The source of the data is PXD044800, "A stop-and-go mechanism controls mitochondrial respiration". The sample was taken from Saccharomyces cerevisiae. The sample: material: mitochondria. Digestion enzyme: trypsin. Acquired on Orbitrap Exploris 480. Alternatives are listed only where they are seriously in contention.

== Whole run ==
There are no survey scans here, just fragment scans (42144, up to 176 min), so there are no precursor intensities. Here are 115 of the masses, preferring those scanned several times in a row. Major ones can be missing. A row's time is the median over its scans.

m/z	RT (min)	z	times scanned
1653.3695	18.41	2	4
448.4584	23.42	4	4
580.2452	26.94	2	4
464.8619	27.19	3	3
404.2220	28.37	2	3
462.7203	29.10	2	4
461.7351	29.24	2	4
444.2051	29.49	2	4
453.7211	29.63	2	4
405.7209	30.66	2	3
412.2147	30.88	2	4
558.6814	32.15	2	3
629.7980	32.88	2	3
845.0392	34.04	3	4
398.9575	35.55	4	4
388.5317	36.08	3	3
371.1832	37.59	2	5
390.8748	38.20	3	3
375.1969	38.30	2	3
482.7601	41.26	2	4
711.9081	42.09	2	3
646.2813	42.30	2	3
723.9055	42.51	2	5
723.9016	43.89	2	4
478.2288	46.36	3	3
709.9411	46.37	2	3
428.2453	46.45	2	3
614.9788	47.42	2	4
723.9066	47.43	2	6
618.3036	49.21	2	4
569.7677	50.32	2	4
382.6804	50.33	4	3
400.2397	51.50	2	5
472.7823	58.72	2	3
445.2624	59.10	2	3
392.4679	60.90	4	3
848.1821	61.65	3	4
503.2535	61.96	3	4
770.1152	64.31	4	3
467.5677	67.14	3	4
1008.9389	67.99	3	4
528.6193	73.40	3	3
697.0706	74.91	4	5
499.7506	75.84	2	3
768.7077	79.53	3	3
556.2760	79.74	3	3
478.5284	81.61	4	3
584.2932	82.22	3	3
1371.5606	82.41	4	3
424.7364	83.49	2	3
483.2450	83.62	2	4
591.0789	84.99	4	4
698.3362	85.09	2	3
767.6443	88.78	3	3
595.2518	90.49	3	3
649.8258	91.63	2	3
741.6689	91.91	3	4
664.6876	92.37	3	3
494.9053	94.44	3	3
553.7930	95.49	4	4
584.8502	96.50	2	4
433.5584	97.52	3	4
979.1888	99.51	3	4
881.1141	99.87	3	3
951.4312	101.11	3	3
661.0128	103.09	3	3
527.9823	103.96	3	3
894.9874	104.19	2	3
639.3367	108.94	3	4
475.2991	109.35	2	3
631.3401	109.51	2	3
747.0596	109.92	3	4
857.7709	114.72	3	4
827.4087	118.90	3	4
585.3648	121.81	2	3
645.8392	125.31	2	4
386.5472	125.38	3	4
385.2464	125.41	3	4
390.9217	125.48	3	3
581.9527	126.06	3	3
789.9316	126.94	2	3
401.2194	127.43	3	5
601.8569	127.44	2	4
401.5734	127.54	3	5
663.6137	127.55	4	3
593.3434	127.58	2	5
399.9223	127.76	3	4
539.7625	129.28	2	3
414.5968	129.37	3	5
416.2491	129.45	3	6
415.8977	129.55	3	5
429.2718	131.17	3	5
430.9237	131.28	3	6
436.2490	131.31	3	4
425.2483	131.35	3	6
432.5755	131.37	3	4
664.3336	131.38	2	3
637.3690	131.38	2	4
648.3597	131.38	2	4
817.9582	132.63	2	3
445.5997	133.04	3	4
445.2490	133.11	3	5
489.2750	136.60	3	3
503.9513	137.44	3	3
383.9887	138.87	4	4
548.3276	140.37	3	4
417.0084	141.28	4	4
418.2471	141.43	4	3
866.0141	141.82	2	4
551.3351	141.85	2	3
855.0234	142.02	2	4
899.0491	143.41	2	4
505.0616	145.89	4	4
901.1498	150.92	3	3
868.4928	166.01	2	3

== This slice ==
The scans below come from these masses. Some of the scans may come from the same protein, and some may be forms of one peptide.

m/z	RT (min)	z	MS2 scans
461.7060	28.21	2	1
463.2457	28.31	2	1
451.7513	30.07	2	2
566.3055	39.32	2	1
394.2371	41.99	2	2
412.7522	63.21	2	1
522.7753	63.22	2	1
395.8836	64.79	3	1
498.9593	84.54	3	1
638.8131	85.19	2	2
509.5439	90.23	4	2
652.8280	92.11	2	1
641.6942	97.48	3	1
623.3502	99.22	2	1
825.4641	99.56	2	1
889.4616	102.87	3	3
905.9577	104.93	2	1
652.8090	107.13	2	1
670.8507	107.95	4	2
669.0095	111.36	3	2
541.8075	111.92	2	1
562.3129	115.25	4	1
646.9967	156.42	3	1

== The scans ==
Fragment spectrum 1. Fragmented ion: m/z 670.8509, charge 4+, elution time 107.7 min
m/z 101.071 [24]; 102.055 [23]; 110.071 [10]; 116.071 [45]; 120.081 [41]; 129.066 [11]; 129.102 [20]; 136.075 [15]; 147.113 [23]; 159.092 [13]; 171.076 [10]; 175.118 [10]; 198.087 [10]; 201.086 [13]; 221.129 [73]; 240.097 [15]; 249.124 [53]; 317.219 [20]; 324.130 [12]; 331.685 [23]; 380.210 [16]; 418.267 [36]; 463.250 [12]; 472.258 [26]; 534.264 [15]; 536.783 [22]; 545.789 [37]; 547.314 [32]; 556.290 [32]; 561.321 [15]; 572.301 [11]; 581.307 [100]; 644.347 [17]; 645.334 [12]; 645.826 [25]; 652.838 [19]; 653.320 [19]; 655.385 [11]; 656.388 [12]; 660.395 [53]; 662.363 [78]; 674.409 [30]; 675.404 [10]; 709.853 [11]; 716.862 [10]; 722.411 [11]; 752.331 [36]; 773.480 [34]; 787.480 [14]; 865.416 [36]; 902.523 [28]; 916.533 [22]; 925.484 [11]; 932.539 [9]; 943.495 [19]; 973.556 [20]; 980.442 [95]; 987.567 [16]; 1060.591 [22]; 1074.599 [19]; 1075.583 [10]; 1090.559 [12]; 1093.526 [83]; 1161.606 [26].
Likeliest peptide: KPIHADPPSFAEQSTSAE(+14.02)ILETGIK
Confidence: 35%
Other candidates: KPIHADPPSFAEQSTSAEILE(+14.02)TGIK (25%); KPIHADPPSFAE(+14.02)QSTSAEILETGIK (25%)
From: ATP synthase subunit beta, mitochondrial (ATP2, P00830)
Explained peaks (top candidate): y1 at 147.11, y3 at 317.22, y4 at 418.27, y5 at 547.31, y6 at 660.40, y7 at 773.48, y8 at 916.53, y9 at 987.57, y10 at 1074.60, b6 at 662.36, b6++ at 331.69, b7++ at 380.21, b9 at 943.50, b9++ at 472.26, b10 at 1090.56, b10++ at 545.79, b11 at 1161.61, b11++ at 581.31, b12++ at 645.83, b13++ at 709.85, y1-H2O at 129.10, b6-H2O at 644.35, b6-NH3 at 645.33, b9-H2O at 925.48, b9-H2O++ at 463.25, b10-H2O++ at 536.78, b11-H2O++ at 572.30, AE internal at 201.09, HAD internal at 324.13, PIHAD internal at 534.26, imm. Q at 101.07, imm. E at 102.06, imm. H at 110.07, imm. F at 120.08

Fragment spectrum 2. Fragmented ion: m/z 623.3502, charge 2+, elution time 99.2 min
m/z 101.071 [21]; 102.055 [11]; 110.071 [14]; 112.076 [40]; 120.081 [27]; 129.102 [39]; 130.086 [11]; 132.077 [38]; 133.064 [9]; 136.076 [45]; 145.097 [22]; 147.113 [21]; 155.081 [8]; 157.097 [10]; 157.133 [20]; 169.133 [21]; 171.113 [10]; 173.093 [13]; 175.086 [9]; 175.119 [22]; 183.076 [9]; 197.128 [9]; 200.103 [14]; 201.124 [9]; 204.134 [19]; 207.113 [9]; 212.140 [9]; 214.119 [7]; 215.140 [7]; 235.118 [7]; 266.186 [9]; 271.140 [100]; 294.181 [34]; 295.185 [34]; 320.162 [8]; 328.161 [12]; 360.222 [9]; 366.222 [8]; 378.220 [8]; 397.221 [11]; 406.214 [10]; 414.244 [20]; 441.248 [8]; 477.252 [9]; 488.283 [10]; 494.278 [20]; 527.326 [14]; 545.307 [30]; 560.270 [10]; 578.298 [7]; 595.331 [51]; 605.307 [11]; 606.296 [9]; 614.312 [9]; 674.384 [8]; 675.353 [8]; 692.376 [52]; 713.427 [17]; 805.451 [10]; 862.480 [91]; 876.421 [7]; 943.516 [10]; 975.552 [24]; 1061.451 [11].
Likeliest peptide: GGK(+27.99)IGLFGGAGVGK
Confidence: 60%
Other candidates: (+27.99)-GGKIGLFGGAGVGK (30%)
From: ATP synthase subunit beta, mitochondrial (ATP2, P00830)
Explained peaks (top candidate): y1 at 147.11, y2 at 204.13, y4 at 360.22, y6 at 488.28, y7 at 545.31, y8 at 692.38, y9 at 805.45, y10 at 862.48, y11 at 975.55, b3 at 271.14, b5 at 441.25, b11 at 943.52, y1-H2O at 129.10, y1-NH3 at 130.09, y8-NH3 at 675.35, GVG internal at 214.12, imm. F at 120.08

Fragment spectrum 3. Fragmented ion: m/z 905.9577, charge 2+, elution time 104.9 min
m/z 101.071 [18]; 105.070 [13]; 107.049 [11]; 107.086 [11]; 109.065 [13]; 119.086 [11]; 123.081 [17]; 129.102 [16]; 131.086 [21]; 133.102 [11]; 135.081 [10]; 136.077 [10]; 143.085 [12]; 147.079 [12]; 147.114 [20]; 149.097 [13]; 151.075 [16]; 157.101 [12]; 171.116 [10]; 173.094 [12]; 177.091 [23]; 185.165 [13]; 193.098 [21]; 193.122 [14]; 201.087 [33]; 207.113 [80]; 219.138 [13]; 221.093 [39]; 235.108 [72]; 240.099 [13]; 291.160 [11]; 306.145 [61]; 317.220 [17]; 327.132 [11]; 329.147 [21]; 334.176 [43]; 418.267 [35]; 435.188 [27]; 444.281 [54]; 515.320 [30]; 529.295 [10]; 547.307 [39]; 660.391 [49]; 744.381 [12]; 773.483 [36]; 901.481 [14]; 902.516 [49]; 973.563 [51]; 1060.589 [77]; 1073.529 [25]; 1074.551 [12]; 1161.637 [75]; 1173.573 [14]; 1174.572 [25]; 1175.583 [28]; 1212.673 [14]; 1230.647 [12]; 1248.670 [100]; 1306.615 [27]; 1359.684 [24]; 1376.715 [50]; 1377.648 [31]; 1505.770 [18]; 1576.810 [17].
Likeliest peptide: SFAEQSTSAEILETGIK
Confidence: 99%
From: ATP synthase subunit beta, mitochondrial (ATP2, P00830)
Explained peaks: y1 at 147.11, y3 at 317.22, y4 at 418.27, y5 at 547.31, y6 at 660.39, y7 at 773.48, y8 at 902.52, y9 at 973.56, y10 at 1060.59, y11 at 1161.64, y12 at 1248.67, y14 at 1505.77, y15 at 1576.81, b2 at 235.11, b3 at 306.15, b4 at 435.19, y1-H2O at 129.10, y5-H2O at 529.30, y14-H2O++ at 744.38, a2 at 207.11, AE-CO internal at 173.09, AE internal at 201.09, AEQ internal at 329.15, imm. Q at 101.07

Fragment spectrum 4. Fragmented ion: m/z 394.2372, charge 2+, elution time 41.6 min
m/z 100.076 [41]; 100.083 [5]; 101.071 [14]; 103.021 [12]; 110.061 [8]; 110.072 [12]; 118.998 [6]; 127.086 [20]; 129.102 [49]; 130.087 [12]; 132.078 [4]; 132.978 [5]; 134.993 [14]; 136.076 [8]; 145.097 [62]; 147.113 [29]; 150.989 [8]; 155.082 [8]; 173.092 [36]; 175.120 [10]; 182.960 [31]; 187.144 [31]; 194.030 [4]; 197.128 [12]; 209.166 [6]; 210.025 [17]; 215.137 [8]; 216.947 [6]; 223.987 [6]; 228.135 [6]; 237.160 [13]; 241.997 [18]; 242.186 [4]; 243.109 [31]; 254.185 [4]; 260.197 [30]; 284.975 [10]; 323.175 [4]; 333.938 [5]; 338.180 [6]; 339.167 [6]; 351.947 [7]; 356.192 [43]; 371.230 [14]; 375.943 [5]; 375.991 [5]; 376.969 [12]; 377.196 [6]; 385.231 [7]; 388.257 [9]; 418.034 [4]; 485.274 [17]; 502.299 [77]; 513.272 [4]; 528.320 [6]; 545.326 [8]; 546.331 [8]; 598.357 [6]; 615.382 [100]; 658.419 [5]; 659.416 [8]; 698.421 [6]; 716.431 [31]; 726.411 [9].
Likeliest peptide: ATLNQIK
Confidence: 99%
From: Small ribosomal subunit protein uS12m (MRPS12, P53732)
Explained peaks: y1 at 147.11, y2 at 260.20, y3 at 388.26, y4 at 502.30, y5 at 615.38, y6 at 716.43, b2 at 173.09, y1-H2O at 129.10, y1-NH3 at 130.09, y2-H2O at 242.19, y3-NH3 at 371.23, y4-NH3 at 485.27, y5-NH3 at 598.36, y6-H2O at 698.42, b2-H2O at 155.08, a2 at 145.10, parent-H2O++ at 385.23, TL-CO internal at 187.14, TL-H2O internal at 197.13, TL internal at 215.14, LN internal at 228.14, NQ internal at 243.11, LNQ internal at 356.19, imm. Q at 101.07

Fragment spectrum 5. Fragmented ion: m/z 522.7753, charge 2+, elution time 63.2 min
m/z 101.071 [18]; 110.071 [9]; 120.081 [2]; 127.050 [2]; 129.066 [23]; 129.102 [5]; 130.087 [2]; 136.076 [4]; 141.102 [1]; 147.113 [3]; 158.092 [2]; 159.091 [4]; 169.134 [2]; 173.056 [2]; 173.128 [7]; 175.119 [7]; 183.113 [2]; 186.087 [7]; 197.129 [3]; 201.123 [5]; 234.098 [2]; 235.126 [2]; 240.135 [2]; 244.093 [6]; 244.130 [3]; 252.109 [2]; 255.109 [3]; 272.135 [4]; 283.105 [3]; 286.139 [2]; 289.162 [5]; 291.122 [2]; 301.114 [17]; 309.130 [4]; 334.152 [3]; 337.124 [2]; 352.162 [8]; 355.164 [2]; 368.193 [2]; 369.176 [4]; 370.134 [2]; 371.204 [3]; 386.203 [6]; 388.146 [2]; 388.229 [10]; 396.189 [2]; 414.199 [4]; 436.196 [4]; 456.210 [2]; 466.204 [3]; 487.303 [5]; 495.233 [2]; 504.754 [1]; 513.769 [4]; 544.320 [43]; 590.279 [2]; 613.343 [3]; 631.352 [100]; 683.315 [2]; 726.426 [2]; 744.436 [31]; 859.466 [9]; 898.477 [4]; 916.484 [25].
Likeliest peptide: GAGDLSGVVNR
Confidence: 99%
From: Small ribosomal subunit protein uS12m (MRPS12, P53732)
Explained peaks: y1 at 175.12, y2 at 289.16, y3 at 388.23, y4 at 487.30, y5 at 544.32, y6 at 631.35, y7 at 744.44, y8 at 859.47, y9 at 916.48, b2 at 129.07, b3 at 186.09, b4 at 301.11, b5 at 414.20, y2-NH3 at 272.14, y3-NH3 at 371.20, y6-H2O at 613.34, y7-H2O at 726.43, y9-H2O at 898.48, b4-H2O at 283.11, b5-H2O at 396.19, a2 at 101.07, a3 at 158.09, a5 at 386.20, parent-H2O++ at 513.77, GD internal at 173.06, LS-CO internal at 173.13, LS-H2O internal at 183.11, LS internal at 201.12, AGD internal at 244.09, SGV internal at 244.13, GDL internal at 286.14

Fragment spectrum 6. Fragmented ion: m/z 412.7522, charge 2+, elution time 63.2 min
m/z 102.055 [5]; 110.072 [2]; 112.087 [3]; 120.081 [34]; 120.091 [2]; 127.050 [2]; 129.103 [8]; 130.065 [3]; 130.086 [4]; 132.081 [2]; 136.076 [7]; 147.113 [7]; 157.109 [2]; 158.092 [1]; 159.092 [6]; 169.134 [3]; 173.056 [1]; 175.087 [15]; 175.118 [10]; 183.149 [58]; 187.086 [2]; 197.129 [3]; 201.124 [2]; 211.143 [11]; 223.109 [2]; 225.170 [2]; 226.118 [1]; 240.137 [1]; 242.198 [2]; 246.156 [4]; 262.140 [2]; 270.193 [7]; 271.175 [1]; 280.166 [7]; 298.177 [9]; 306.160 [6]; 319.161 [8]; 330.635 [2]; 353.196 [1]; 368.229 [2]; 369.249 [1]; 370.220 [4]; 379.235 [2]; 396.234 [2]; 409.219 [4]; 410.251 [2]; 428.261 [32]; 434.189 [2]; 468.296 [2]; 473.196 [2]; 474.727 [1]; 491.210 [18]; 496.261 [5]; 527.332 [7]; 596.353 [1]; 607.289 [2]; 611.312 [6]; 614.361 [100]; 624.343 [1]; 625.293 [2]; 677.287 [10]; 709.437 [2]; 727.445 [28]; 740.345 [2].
Likeliest peptide: PISVPVGR
Confidence: 99%
From: ATP synthase subunit beta, mitochondrial (ATP2, P00830)
Explained peaks: y1 at 175.12, y4 at 428.26, y5 at 527.33, y6 at 614.36, y7 at 727.45, b2 at 211.14, b3 at 298.18, y1-H2O at 157.11, y1-NH3 at 158.09, y4-H2O at 410.25, y6-H2O at 596.35, y7-H2O at 709.44, b3-H2O at 280.17, b4-H2O at 379.24, a2 at 183.15, VP-CO internal at 169.13, VP internal at 197.13, IS internal at 201.12, imm. R-NH3 at 112.09

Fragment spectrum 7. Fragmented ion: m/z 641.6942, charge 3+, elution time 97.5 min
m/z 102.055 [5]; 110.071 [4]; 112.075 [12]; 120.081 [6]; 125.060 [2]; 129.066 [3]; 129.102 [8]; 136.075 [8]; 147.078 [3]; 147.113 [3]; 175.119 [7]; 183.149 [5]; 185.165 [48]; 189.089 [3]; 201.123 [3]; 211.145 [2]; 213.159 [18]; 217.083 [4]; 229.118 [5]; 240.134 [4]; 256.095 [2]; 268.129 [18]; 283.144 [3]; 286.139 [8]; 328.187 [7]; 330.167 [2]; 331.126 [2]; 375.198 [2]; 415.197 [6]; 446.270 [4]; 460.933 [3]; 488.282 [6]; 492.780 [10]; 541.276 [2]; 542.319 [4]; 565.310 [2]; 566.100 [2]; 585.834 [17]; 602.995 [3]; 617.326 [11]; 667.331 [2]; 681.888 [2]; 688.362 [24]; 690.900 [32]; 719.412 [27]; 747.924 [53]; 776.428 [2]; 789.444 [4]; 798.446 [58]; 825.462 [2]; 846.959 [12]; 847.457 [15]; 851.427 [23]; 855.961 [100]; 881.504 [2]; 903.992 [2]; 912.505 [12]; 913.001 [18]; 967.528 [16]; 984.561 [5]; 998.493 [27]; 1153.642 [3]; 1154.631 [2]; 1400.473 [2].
Likeliest peptide: VLDTGGPISVPVGRETLGR
Confidence: 99%
From: ATP synthase subunit beta, mitochondrial (ATP2, P00830)
Explained peaks: y1 at 175.12, y4 at 446.27, y9 at 984.56, y9++ at 492.78, y10++ at 542.32, y11++ at 585.83, y13++ at 690.90, y14++ at 719.41, y15++ at 747.92, y16++ at 798.45, y17++ at 855.96, y18++ at 912.51, b2 at 213.16, b3 at 328.19, y9-NH3 at 967.53, y11-NH3 at 1153.64, y16-H2O++ at 789.44, y17-H2O++ at 846.96, y18-NH3++ at 903.99, a2 at 185.17, PI-CO internal at 183.15, DT-CO internal at 189.09, IS internal at 201.12, PI internal at 211.15, DT internal at 217.08, LD internal at 229.12, LDT internal at 330.17, DTGG internal at 331.13, imm. E at 102.06, y17-H2O++ isotope at 847.46, y18++ isotope at 913.00

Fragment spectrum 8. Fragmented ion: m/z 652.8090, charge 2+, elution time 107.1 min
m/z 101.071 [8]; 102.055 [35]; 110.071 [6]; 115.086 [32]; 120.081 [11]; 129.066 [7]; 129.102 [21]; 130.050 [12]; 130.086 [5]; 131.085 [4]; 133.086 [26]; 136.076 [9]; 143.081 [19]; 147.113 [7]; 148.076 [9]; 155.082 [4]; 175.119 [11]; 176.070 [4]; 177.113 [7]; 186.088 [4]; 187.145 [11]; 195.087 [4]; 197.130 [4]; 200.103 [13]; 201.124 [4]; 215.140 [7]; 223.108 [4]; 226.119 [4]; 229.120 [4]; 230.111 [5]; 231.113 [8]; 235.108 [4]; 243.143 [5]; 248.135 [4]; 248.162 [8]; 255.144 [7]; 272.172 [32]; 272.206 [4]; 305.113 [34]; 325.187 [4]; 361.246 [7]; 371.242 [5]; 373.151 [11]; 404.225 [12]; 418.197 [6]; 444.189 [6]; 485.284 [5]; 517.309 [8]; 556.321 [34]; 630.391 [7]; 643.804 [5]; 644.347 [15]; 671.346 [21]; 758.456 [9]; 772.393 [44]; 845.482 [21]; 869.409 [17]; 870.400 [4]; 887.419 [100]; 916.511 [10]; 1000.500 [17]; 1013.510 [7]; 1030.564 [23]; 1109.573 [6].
Likeliest peptide: (+27.99)-FEIDTDANVPR
Confidence: 90%
From: ATP synthase subunit gamma, mitochondrial (ATP3, P38077)
Explained peaks: y1 at 175.12, y2 at 272.17, y3 at 371.24, y4 at 485.28, y5 at 556.32, y6 at 671.35, y7 at 772.39, y8 at 887.42, y9 at 1000.50, b1 at 176.07, b2 at 305.11, b3 at 418.20, y2-NH3 at 255.14, y8-H2O at 869.41, y8-NH3 at 870.40, a1 at 148.08, parent-H2O++ at 643.80, AN internal at 186.09, VP internal at 197.13, ID-CO internal at 201.12, ID internal at 229.12, imm. E at 102.06, imm. F at 120.08

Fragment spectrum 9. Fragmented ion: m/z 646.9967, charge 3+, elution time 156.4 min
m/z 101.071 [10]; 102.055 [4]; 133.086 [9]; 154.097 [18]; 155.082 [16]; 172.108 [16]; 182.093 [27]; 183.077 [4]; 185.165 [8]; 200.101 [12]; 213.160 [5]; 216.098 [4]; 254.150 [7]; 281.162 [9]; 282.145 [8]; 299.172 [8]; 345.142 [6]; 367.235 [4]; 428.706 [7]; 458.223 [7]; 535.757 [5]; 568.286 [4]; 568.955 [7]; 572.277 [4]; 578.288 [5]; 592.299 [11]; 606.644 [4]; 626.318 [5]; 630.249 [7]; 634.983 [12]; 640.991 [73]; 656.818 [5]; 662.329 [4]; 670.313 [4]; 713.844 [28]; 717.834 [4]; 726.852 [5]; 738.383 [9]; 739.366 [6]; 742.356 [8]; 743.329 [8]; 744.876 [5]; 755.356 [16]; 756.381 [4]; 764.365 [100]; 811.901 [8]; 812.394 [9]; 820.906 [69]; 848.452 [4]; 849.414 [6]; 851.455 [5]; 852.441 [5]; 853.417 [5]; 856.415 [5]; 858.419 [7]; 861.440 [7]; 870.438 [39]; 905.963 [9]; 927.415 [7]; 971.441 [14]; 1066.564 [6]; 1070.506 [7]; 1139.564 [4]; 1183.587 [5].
Likeliest peptide: not identified

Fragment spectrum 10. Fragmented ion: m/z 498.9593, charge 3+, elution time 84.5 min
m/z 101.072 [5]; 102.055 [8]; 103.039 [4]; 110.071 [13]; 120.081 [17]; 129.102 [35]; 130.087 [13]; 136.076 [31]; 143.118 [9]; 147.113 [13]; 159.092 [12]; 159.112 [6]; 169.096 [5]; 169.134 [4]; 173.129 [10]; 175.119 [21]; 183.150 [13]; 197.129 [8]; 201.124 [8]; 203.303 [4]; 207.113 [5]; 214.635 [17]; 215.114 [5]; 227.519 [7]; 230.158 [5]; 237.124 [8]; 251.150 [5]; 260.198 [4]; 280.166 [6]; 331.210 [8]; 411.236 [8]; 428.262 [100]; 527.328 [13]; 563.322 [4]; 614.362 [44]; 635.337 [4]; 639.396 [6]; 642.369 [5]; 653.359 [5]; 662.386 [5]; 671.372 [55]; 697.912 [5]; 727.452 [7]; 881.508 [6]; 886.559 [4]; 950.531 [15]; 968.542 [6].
Compared with scan 6, the neutral mass is about 670.37 Da heavier. Shared peaks include scan 6's y1, y4, y5 and y7. Moved by the same mass: that scan's b2 to 881.51 (b9 here), b3 to 968.54 (b10 here).
Likeliest peptide: KVLDTGGPISVPVGR
Confidence: 99%
From: ATP synthase subunit beta, mitochondrial (ATP2, P00830)
Explained peaks: y1 at 175.12, y3 at 331.21, y4 at 428.26, y4++ at 214.64, y5 at 527.33, y7 at 727.45, b7 at 671.37, b9 at 881.51, b10 at 968.54, y2-NH3 at 215.11, y4-NH3 at 411.24, b7-H2O at 653.36, b10-H2O at 950.53, VP-CO internal at 169.13, IS-CO internal at 173.13, VP internal at 197.13, IS internal at 201.12

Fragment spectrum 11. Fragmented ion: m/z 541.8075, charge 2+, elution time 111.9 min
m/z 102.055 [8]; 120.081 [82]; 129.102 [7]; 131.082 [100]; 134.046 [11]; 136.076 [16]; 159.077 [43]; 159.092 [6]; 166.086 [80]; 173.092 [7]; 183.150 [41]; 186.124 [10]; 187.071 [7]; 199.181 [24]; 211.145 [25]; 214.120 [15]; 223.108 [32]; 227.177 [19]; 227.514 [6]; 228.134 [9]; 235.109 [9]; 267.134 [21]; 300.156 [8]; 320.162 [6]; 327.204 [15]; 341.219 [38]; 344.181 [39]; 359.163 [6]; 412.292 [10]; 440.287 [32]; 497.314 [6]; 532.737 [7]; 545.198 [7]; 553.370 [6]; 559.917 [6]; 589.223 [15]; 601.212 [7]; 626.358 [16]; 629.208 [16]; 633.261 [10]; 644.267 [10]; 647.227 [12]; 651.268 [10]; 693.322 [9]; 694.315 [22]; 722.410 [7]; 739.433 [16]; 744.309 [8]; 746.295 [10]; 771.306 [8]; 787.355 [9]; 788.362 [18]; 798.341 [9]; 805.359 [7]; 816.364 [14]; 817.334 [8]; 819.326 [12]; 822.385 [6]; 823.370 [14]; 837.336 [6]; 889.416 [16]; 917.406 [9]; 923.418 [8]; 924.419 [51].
Likeliest peptide: IINVIGEPID
Confidence: 99%
From: ATP synthase subunit beta, mitochondrial (ATP2, P00830)
Explained peaks: y1 at 134.05, y3 at 344.18, b2 at 227.18, b3 at 341.22, b4 at 440.29, b5 at 553.37, b7 at 739.43, b7-NH3 at 722.41, a2 at 199.18, a4 at 412.29, imm. E at 102.06

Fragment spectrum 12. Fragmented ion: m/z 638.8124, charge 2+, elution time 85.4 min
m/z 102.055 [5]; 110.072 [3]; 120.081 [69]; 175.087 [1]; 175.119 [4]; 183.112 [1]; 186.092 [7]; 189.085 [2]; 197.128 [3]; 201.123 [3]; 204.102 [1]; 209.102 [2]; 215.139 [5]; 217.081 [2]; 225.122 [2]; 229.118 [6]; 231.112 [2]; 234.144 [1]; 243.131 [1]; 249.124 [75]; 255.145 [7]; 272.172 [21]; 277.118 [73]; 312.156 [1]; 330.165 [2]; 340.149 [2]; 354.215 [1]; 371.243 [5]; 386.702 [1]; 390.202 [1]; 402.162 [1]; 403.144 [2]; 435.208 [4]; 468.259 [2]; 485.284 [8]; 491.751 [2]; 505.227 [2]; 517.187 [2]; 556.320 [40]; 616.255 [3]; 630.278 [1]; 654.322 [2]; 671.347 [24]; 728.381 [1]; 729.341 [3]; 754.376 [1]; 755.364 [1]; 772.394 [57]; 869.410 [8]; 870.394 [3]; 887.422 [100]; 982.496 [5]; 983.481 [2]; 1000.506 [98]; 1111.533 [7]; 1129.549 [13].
Compared with scan 8, the neutral mass is about 27.99 Da lighter. The peaks in common include scan 8's y2, y3, y4, y5, y6, y7, y8 and y9. Moved by the same mass: that scan's b2 to 277.12, b3 to 390.20.
Likeliest peptide: FEIDTDANVPR
Confidence: 99%
From: ATP synthase subunit gamma, mitochondrial (ATP3, P38077)
Explained peaks: y1 at 175.12, y2 at 272.17, y3 at 371.24, y4 at 485.28, y5 at 556.32, y6 at 671.35, y7 at 772.39, y7++ at 386.70, y8 at 887.42, y9 at 1000.51, y10 at 1129.55, b2 at 277.12, b3 at 390.20, b4 at 505.23, y2-NH3 at 255.15, y3-NH3 at 354.22, y4-NH3 at 468.26, y6-NH3 at 654.32, y7-NH3 at 755.36, y8-H2O at 869.41, y8-NH3 at 870.39, y8-H2O++ at 435.21, y9-H2O at 982.50, y9-NH3 at 983.48, y9-H2O++ at 491.75, y10-H2O at 1111.53, a2 at 249.12, DT-CO internal at 189.09, VP internal at 197.13, ID-CO internal at 201.12, DT internal at 217.08, ID internal at 229.12, IDT-H2O internal at 312.16, IDT internal at 330.17, TDAN internal at 402.16, DTDA internal at 403.14, imm. E at 102.06, imm. F at 120.08

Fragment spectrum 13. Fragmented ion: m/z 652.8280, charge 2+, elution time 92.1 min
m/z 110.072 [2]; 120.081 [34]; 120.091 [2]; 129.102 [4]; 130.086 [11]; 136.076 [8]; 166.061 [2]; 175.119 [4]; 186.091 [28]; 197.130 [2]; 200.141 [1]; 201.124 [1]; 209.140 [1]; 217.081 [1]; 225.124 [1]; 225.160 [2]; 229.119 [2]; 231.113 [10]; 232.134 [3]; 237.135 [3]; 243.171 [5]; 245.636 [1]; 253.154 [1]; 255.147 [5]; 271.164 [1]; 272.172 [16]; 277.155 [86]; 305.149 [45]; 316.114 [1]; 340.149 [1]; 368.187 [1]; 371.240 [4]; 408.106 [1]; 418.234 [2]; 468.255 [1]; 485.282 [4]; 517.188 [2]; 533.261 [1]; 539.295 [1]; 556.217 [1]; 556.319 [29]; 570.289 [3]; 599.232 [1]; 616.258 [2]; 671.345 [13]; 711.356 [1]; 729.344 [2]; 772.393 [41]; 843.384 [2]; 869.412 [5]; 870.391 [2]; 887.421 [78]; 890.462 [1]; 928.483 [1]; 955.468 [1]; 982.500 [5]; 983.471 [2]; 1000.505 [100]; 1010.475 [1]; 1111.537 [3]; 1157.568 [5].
Likeliest peptide: not identified

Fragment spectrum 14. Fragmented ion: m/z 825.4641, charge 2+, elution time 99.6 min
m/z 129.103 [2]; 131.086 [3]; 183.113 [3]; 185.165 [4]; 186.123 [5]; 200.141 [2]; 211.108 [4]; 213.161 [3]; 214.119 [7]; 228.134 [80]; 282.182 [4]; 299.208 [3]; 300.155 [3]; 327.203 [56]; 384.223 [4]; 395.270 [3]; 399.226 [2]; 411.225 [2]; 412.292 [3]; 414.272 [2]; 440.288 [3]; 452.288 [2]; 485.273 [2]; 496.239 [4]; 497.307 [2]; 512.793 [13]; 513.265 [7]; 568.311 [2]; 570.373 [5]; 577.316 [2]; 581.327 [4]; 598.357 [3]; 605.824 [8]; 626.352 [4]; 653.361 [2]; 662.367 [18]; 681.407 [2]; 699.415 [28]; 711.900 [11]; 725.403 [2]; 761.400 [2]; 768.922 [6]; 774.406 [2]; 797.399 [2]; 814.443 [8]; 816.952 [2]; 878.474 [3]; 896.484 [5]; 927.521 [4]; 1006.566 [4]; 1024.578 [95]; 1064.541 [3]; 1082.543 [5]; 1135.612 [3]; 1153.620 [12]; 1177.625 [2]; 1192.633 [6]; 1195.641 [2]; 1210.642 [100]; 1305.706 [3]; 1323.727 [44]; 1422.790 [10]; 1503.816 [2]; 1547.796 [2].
Likeliest peptide: INVIGEPIDERGPIK
Confidence: 99%
From: ATP synthase subunit beta, mitochondrial (ATP2, P00830)
Explained peaks: y4 at 414.27, y5 at 570.37, y6 at 699.42, y7 at 814.44, y8 at 927.52, y9 at 1024.58, y9++ at 512.79, y10 at 1153.62, y10++ at 577.32, y11 at 1210.64, y11++ at 605.82, y12 at 1323.73, y12++ at 662.37, y13 at 1422.79, y13++ at 711.90, y14++ at 768.92, b2 at 228.13, b3 at 327.20, b4 at 440.29, b5 at 497.31, b6 at 626.35, b14 at 1503.82, y1-H2O at 129.10, y6-H2O at 681.41, y9-H2O at 1006.57, y10-H2O at 1135.61, y10-H2O++ at 568.31, y11-H2O at 1192.63, y12-H2O at 1305.71, y12-H2O++ at 653.36, b2-NH3 at 211.11, a2 at 200.14, a3 at 299.21, a4 at 412.29, a6 at 598.36, parent-NH3++ at 816.95, VI-CO internal at 185.17, NV-CO internal at 186.12, VI internal at 213.16, NV internal at 214.12, IGE internal at 300.16, NVIG internal at 384.22, VIGE internal at 399.23

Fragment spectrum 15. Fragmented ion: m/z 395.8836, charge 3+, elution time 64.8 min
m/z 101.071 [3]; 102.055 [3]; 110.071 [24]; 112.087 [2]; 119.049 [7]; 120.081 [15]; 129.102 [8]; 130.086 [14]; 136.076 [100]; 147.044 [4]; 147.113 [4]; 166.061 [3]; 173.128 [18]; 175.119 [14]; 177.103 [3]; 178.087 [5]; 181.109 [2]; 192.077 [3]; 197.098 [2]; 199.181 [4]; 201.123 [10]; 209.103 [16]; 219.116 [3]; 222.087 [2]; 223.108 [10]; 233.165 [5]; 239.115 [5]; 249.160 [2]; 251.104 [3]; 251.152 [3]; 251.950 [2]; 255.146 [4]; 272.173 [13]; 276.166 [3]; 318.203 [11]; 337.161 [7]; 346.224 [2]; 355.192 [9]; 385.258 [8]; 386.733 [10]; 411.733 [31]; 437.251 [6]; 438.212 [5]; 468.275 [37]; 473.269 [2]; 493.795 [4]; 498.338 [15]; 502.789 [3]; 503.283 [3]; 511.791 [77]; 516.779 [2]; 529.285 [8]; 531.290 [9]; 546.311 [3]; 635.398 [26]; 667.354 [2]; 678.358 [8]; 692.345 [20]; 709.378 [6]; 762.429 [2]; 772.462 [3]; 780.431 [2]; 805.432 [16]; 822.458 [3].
Likeliest peptide: YSILYNRTR
Confidence: 99%
From: ATP synthase subunit gamma, mitochondrial (ATP3, P38077)
Explained peaks: y1 at 175.12, y2 at 276.17, y4 at 546.31, y5 at 709.38, y5++ at 355.19, y6 at 822.46, y6++ at 411.73, y7++ at 468.28, y8++ at 511.79, b2 at 251.10, y4-NH3 at 529.29, y5-NH3 at 692.35, y6-NH3 at 805.43, y8-H2O++ at 502.79, y8-NH3++ at 503.28, a2 at 223.11, SI-CO internal at 173.13, SI internal at 201.12, imm. R-NH3 at 112.09, imm. Y at 136.08

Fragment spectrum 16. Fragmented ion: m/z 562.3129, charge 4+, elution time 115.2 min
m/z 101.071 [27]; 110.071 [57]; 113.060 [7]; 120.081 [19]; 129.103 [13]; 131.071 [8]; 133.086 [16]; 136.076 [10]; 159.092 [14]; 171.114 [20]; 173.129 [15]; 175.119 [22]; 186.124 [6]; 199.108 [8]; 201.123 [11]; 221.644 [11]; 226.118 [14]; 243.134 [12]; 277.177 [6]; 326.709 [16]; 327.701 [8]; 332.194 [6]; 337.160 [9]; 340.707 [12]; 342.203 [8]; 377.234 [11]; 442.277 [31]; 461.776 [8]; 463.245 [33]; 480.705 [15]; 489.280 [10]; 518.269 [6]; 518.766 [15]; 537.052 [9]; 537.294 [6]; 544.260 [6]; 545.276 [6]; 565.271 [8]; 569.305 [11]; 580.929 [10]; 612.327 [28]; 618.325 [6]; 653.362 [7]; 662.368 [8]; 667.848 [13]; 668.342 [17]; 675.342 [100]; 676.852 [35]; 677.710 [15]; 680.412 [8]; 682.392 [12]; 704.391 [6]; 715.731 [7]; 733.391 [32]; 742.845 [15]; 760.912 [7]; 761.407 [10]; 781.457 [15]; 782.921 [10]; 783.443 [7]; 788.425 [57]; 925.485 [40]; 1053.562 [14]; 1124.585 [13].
Likeliest peptide: TPQGK(+57.02)LVLEVAQHLGENTVR
Confidence: 70%
From: ATP synthase subunit beta, mitochondrial (ATP2, P00830), if the peptide is right
Explained peaks: y1 at 175.12, y4 at 489.28, y5 at 618.33, y6 at 675.34, y7 at 788.43, y8 at 925.49, y8++ at 463.25, y10 at 1124.59, y11++ at 612.33, y12++ at 676.85, y13++ at 733.39, y14++ at 782.92, y19+++ at 715.73, y19++++ at 537.05, b2 at 199.11, b5 at 569.31, b6 at 682.39, b7 at 781.46, y9-H2O++ at 518.27, y9-NH3++ at 518.77, y12-H2O++ at 667.85, y12-NH3++ at 668.34, a2 at 171.11, TV-CO internal at 173.13, TV internal at 201.12, PQ internal at 226.12, LE internal at 243.13, AQH internal at 337.16, VLE internal at 342.20, PQGK(+57.02)LV internal at 680.41, imm. Q at 101.07, imm. H at 110.07

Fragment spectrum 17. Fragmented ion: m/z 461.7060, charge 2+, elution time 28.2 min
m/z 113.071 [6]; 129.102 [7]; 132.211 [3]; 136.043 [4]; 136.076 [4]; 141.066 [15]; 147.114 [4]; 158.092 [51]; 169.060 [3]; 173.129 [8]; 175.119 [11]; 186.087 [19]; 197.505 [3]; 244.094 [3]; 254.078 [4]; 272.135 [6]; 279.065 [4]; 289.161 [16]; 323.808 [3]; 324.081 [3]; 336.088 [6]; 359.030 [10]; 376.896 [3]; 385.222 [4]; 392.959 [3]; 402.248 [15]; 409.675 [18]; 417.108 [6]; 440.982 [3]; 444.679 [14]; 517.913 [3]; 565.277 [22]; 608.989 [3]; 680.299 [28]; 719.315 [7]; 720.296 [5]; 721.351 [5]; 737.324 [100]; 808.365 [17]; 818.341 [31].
Likeliest peptide: NAGDM(+31.99)INR
Confidence: 90%
From: ATP synthase subunit gamma, mitochondrial (ATP3, P38077)
Explained peaks: y1 at 175.12, y2 at 289.16, y3 at 402.25, y4 at 565.28, y5 at 680.30, y6 at 737.32, y7 at 808.37, b2 at 186.09, y2-NH3 at 272.14, y3-NH3 at 385.22, y6-H2O at 719.32, y6-NH3 at 720.30, b2-NH3 at 169.06, a2 at 158.09, AGD internal at 244.09, DM(+31.99) internal at 279.07, GDM(+31.99) internal at 336.09

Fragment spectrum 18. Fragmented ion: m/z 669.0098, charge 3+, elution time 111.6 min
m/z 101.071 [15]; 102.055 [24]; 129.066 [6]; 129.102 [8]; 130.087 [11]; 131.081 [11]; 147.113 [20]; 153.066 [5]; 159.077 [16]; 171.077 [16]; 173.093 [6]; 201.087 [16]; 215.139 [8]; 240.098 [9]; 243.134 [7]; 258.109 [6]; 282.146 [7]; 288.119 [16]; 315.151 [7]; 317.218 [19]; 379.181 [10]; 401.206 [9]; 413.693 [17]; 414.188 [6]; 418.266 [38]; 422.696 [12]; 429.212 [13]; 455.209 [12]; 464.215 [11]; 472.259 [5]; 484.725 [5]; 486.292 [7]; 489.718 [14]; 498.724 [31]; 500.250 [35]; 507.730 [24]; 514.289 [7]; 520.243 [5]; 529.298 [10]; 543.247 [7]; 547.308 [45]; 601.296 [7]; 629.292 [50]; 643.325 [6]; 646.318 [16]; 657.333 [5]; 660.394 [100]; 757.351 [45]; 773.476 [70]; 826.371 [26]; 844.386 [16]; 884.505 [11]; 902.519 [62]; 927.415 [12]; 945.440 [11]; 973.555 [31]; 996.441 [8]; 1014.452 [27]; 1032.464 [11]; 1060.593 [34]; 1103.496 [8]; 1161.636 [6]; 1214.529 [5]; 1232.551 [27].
Compared with scan 3, the neutral mass is about 194.11 Da heavier. The peaks in common include that scan's y4, y5, y6, y7, y8, y9, y10 and y11. Moved by the same mass: scan 3's b2 to 429.21 (b4 here), b3 to 500.25 (b5 here), b4 to 629.29 (b6 here).
Likeliest peptide: PPSFAEQSTSAEILETGIK
Confidence: 99%
From: ATP synthase subunit beta, mitochondrial (ATP2, P00830)
Explained peaks: y1 at 147.11, y3 at 317.22, y4 at 418.27, y5 at 547.31, y6 at 660.39, y7 at 773.48, y8 at 902.52, y9 at 973.56, y10 at 1060.59, y11 at 1161.64, b3 at 282.15, b4 at 429.21, b5 at 500.25, b6 at 629.29, b7 at 757.35, b8 at 844.39, b10 at 1032.46, b11 at 1103.50, b12 at 1232.55, y1-H2O at 129.10, y1-NH3 at 130.09, y5-H2O at 529.30, y8-H2O at 884.51, b8-H2O at 826.37, b9-H2O at 927.42, b10-H2O at 1014.45, b12-H2O at 1214.53, a5 at 472.26, a6 at 601.30, SA-CO internal at 131.08, SA internal at 159.08, AE-CO internal at 173.09, AE internal at 201.09, EI-CO internal at 215.14, EQ-H2O internal at 240.10, EI internal at 243.13, EQ internal at 258.11, SAE internal at 288.12, SAEI internal at 401.21, imm. Q at 101.07, imm. E at 102.06

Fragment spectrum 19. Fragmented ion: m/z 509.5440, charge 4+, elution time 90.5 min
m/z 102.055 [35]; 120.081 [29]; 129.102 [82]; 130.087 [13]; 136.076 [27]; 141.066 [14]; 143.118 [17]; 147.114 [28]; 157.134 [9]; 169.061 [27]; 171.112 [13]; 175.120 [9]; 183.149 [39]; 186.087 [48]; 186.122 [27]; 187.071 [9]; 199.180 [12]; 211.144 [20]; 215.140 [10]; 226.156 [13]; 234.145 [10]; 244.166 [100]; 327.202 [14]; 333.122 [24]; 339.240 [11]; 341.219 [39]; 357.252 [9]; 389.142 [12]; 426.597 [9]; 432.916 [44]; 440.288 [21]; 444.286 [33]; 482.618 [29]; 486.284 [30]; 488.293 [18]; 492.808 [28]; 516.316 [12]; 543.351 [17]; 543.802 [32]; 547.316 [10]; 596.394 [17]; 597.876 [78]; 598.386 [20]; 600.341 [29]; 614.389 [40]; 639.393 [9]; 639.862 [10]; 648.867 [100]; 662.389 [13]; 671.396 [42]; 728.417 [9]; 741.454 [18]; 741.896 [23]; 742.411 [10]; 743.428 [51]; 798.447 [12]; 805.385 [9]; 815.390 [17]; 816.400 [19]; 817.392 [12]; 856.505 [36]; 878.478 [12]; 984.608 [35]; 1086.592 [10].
Relative to scan 11, the neutral mass is about 952.55 Da heavier. The peaks in common include scan 11's b3 and b4. Moved by the same mass: that scan's y1 to 1086.59 (y9 here).
Likeliest peptide: IINVIGEPIDERGPIK(+57.02)SK
Confidence: 70%
Other candidates: IINVIGEPIDE(+57.02)RGPIKSK (5%)
From: ATP synthase subunit beta, mitochondrial (ATP2, P00830), if the peptide is right
Explained peaks (top candidate): y1 at 147.11, y2 at 234.15, y8++ at 486.28, y9 at 1086.59, y9++ at 543.80, y10++ at 600.34, y11++ at 648.87, y11+++ at 432.92, y13++ at 741.90, y14++ at 798.45, b3 at 341.22, b4 at 440.29, y1-H2O at 129.10, y1-NH3 at 130.09, y11-H2O++ at 639.86, a2 at 199.18, INV internal at 327.20, imm. E at 102.06

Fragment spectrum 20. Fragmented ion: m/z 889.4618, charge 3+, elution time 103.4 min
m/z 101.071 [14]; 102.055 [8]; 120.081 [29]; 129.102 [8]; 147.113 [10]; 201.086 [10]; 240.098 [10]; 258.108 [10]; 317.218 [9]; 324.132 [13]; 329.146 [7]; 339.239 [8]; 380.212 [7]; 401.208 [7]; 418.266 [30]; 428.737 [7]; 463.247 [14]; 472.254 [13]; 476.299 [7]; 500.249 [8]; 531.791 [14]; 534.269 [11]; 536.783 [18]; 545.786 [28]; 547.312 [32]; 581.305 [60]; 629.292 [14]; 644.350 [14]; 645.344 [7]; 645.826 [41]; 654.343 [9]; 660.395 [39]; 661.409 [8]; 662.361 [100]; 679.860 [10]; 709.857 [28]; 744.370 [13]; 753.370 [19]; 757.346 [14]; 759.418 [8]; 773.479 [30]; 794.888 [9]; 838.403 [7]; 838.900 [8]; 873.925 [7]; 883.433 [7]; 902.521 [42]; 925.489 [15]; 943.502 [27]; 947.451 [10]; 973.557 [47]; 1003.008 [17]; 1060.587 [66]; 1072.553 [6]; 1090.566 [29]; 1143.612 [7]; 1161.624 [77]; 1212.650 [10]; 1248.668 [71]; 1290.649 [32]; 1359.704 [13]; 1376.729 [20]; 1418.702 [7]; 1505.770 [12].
Against scan 18, the neutral mass is about 661.36 Da heavier. Shared peaks include scan 18's y3, y4, y5, y6, y7, y8, y9 and y10. Shifted by that mass: scan 18's b3 to 943.50 (b9 here), b4 to 1090.57 (b10 here), b6 to 1290.65 (b12 here), b7 to 1418.70 (b13 here).
Likeliest peptide: KPIHADPPSFAEQSTSAEILETGIK
Confidence: 99%
From: ATP synthase subunit beta, mitochondrial (ATP2, P00830)
Explained peaks: y1 at 147.11, y3 at 317.22, y4 at 418.27, y5 at 547.31, y6 at 660.40, y7 at 773.48, y8 at 902.52, y9 at 973.56, y10 at 1060.59, y12 at 1248.67, y13 at 1376.73, y14 at 1505.77, y19++ at 1003.01, b3 at 339.24, b4 at 476.30, b6 at 662.36, b7 at 759.42, b7++ at 380.21, b8++ at 428.74, b9 at 943.50, b9++ at 472.25, b10 at 1090.57, b10++ at 545.79, b11++ at 581.31, b12 at 1290.65, b12++ at 645.83, b13 at 1418.70, b13++ at 709.86, b14++ at 753.37, b18++ at 947.45, y1-H2O at 129.10, y13-NH3 at 1359.70, y13-H2O++ at 679.86, b6-H2O at 644.35, b9-H2O at 925.49, b9-H2O++ at 463.25, b10-H2O at 1072.55, b10-H2O++ at 536.78, b14-H2O++ at 744.37, b15-H2O++ at 794.89, b16-H2O++ at 838.40, b16-NH3++ at 838.90, b17-H2O++ at 873.93, AE internal at 201.09, EQ-H2O internal at 240.10, EQ internal at 258.11, HAD internal at 324.13, AEQ internal at 329.15, PPSFA internal at 500.25, PIHAD internal at 534.27, PPSFAE internal at 629.29, imm. Q at 101.07, imm. E at 102.06, imm. F at 120.08

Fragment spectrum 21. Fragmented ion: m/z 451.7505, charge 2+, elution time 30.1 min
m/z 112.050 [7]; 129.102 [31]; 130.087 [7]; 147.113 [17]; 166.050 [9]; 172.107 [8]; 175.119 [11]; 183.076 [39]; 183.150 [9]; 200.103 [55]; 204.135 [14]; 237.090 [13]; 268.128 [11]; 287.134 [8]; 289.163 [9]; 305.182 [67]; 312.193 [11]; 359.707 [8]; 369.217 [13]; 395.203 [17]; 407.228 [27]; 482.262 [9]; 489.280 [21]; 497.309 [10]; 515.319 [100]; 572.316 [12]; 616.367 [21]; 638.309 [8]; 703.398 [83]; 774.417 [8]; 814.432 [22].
Likeliest peptide: AQSTPITGK
Confidence: 99%
From: ATP synthase subunit beta, mitochondrial (ATP2, P00830)
Explained peaks: y1 at 147.11, y2 at 204.14, y3 at 305.18, y5 at 515.32, y6 at 616.37, y7 at 703.40, b2 at 200.10, b3 at 287.13, y1-H2O at 129.10, y1-NH3 at 130.09, y5-H2O at 497.31, y8-NH3 at 814.43, y8-H2O++ at 407.23, b2-NH3 at 183.08, a2 at 172.11, TPI internal at 312.19

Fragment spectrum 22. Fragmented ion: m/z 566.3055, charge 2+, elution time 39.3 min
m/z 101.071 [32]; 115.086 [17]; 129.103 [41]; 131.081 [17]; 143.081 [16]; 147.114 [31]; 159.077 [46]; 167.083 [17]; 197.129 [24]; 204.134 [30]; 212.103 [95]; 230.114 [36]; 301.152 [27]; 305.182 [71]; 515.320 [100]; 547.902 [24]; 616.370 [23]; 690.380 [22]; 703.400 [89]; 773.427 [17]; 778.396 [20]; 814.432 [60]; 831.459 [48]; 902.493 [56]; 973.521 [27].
Relative to scan 21, this peptide measures about 229.11 Da heavier. Shared peaks include that scan's y1, y2, y3, y5, y6 and y7.
Likeliest peptide: ASAAQSTPITGK
Confidence: 99%
From: ATP synthase subunit beta, mitochondrial (ATP2, P00830)
Explained peaks: y1 at 147.11, y2 at 204.13, y3 at 305.18, y5 at 515.32, y6 at 616.37, y7 at 703.40, y8 at 831.46, y9 at 902.49, b2 at 159.08, b3 at 230.11, b4 at 301.15, y1-H2O at 129.10, y8-NH3 at 814.43, b3-H2O at 212.10, a2 at 131.08, AA-CO internal at 115.09, AA internal at 143.08, imm. Q at 101.07

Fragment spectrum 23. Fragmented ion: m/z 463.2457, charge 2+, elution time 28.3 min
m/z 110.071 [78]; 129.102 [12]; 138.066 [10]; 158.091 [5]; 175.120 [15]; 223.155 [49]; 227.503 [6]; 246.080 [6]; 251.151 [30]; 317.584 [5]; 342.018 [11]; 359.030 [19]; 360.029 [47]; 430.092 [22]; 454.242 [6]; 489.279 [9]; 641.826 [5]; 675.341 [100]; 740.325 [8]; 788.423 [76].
Likeliest peptide: HLGENTVR
Confidence: 99%
From: ATP synthase subunit beta, mitochondrial (ATP2, P00830)
Explained peaks: y1 at 175.12, y4 at 489.28, y6 at 675.34, y7 at 788.42, b2 at 251.15, y1-NH3 at 158.09, a2 at 223.16, parent-H2O++ at 454.24, imm. H at 110.07

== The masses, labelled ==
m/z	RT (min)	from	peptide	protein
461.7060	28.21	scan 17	NAGDM(+31.99)INR	ATP3
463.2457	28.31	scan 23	HLGENTVR	ATP2
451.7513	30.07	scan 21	AQSTPITGK	ATP2
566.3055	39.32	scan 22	ASAAQSTPITGK	ATP2
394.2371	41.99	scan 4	ATLNQIK	MRPS12
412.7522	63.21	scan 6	PISVPVGR	ATP2
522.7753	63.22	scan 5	GAGDLSGVVNR	MRPS12
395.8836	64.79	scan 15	YSILYNRTR	ATP3
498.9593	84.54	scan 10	KVLDTGGPISVPVGR	ATP2
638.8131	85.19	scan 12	FEIDTDANVPR	ATP3
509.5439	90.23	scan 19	IINVIGEPIDERGPIK(+57.02)SK (uncertain)	ATP2, if the peptide is right
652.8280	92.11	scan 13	unlabelled	-
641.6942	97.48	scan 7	VLDTGGPISVPVGRETLGR	ATP2
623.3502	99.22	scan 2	GGK(+27.99)IGLFGGAGVGK (site uncertain)	ATP2
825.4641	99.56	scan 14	INVIGEPIDERGPIK	ATP2
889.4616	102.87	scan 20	KPIHADPPSFAEQSTSAEILETGIK	ATP2
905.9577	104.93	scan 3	SFAEQSTSAEILETGIK	ATP2
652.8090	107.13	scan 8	(+27.99)-FEIDTDANVPR	ATP3
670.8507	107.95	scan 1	KPIHADPPSFAEQSTSAE(+14.02)ILETGIK (site uncertain)	ATP2
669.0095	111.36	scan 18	PPSFAEQSTSAEILETGIK	ATP2
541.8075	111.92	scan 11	IINVIGEPID	ATP2
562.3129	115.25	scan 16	TPQGK(+57.02)LVLEVAQHLGENTVR (uncertain)	ATP2, if the peptide is right
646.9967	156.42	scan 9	unlabelled	-

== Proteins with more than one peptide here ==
- Scans 1, 2, 3, 6, 7, 10, 11, 14, 18, 20, 21, 22 and 23: 12 peptides of ATP synthase subunit beta, mitochondrial (ATP2, P00830). These scans cover residues 34-45, 86-93, 108-143, 148-172 and 183-196 of its 511 residues. Scans 16 and 19 may belong here too.
- Scans 4 and 5: 2 peptides of Small ribosomal subunit protein uS12m (MRPS12, P53732). These scans cover residues 29-35 and 128-138 of its 153 residues.
- Scans 8, 12, 15 and 17: 3 peptides of ATP synthase subunit gamma, mitochondrial (ATP3, P38077). These scans cover residues 230-240 and 276-292 of its 311 residues.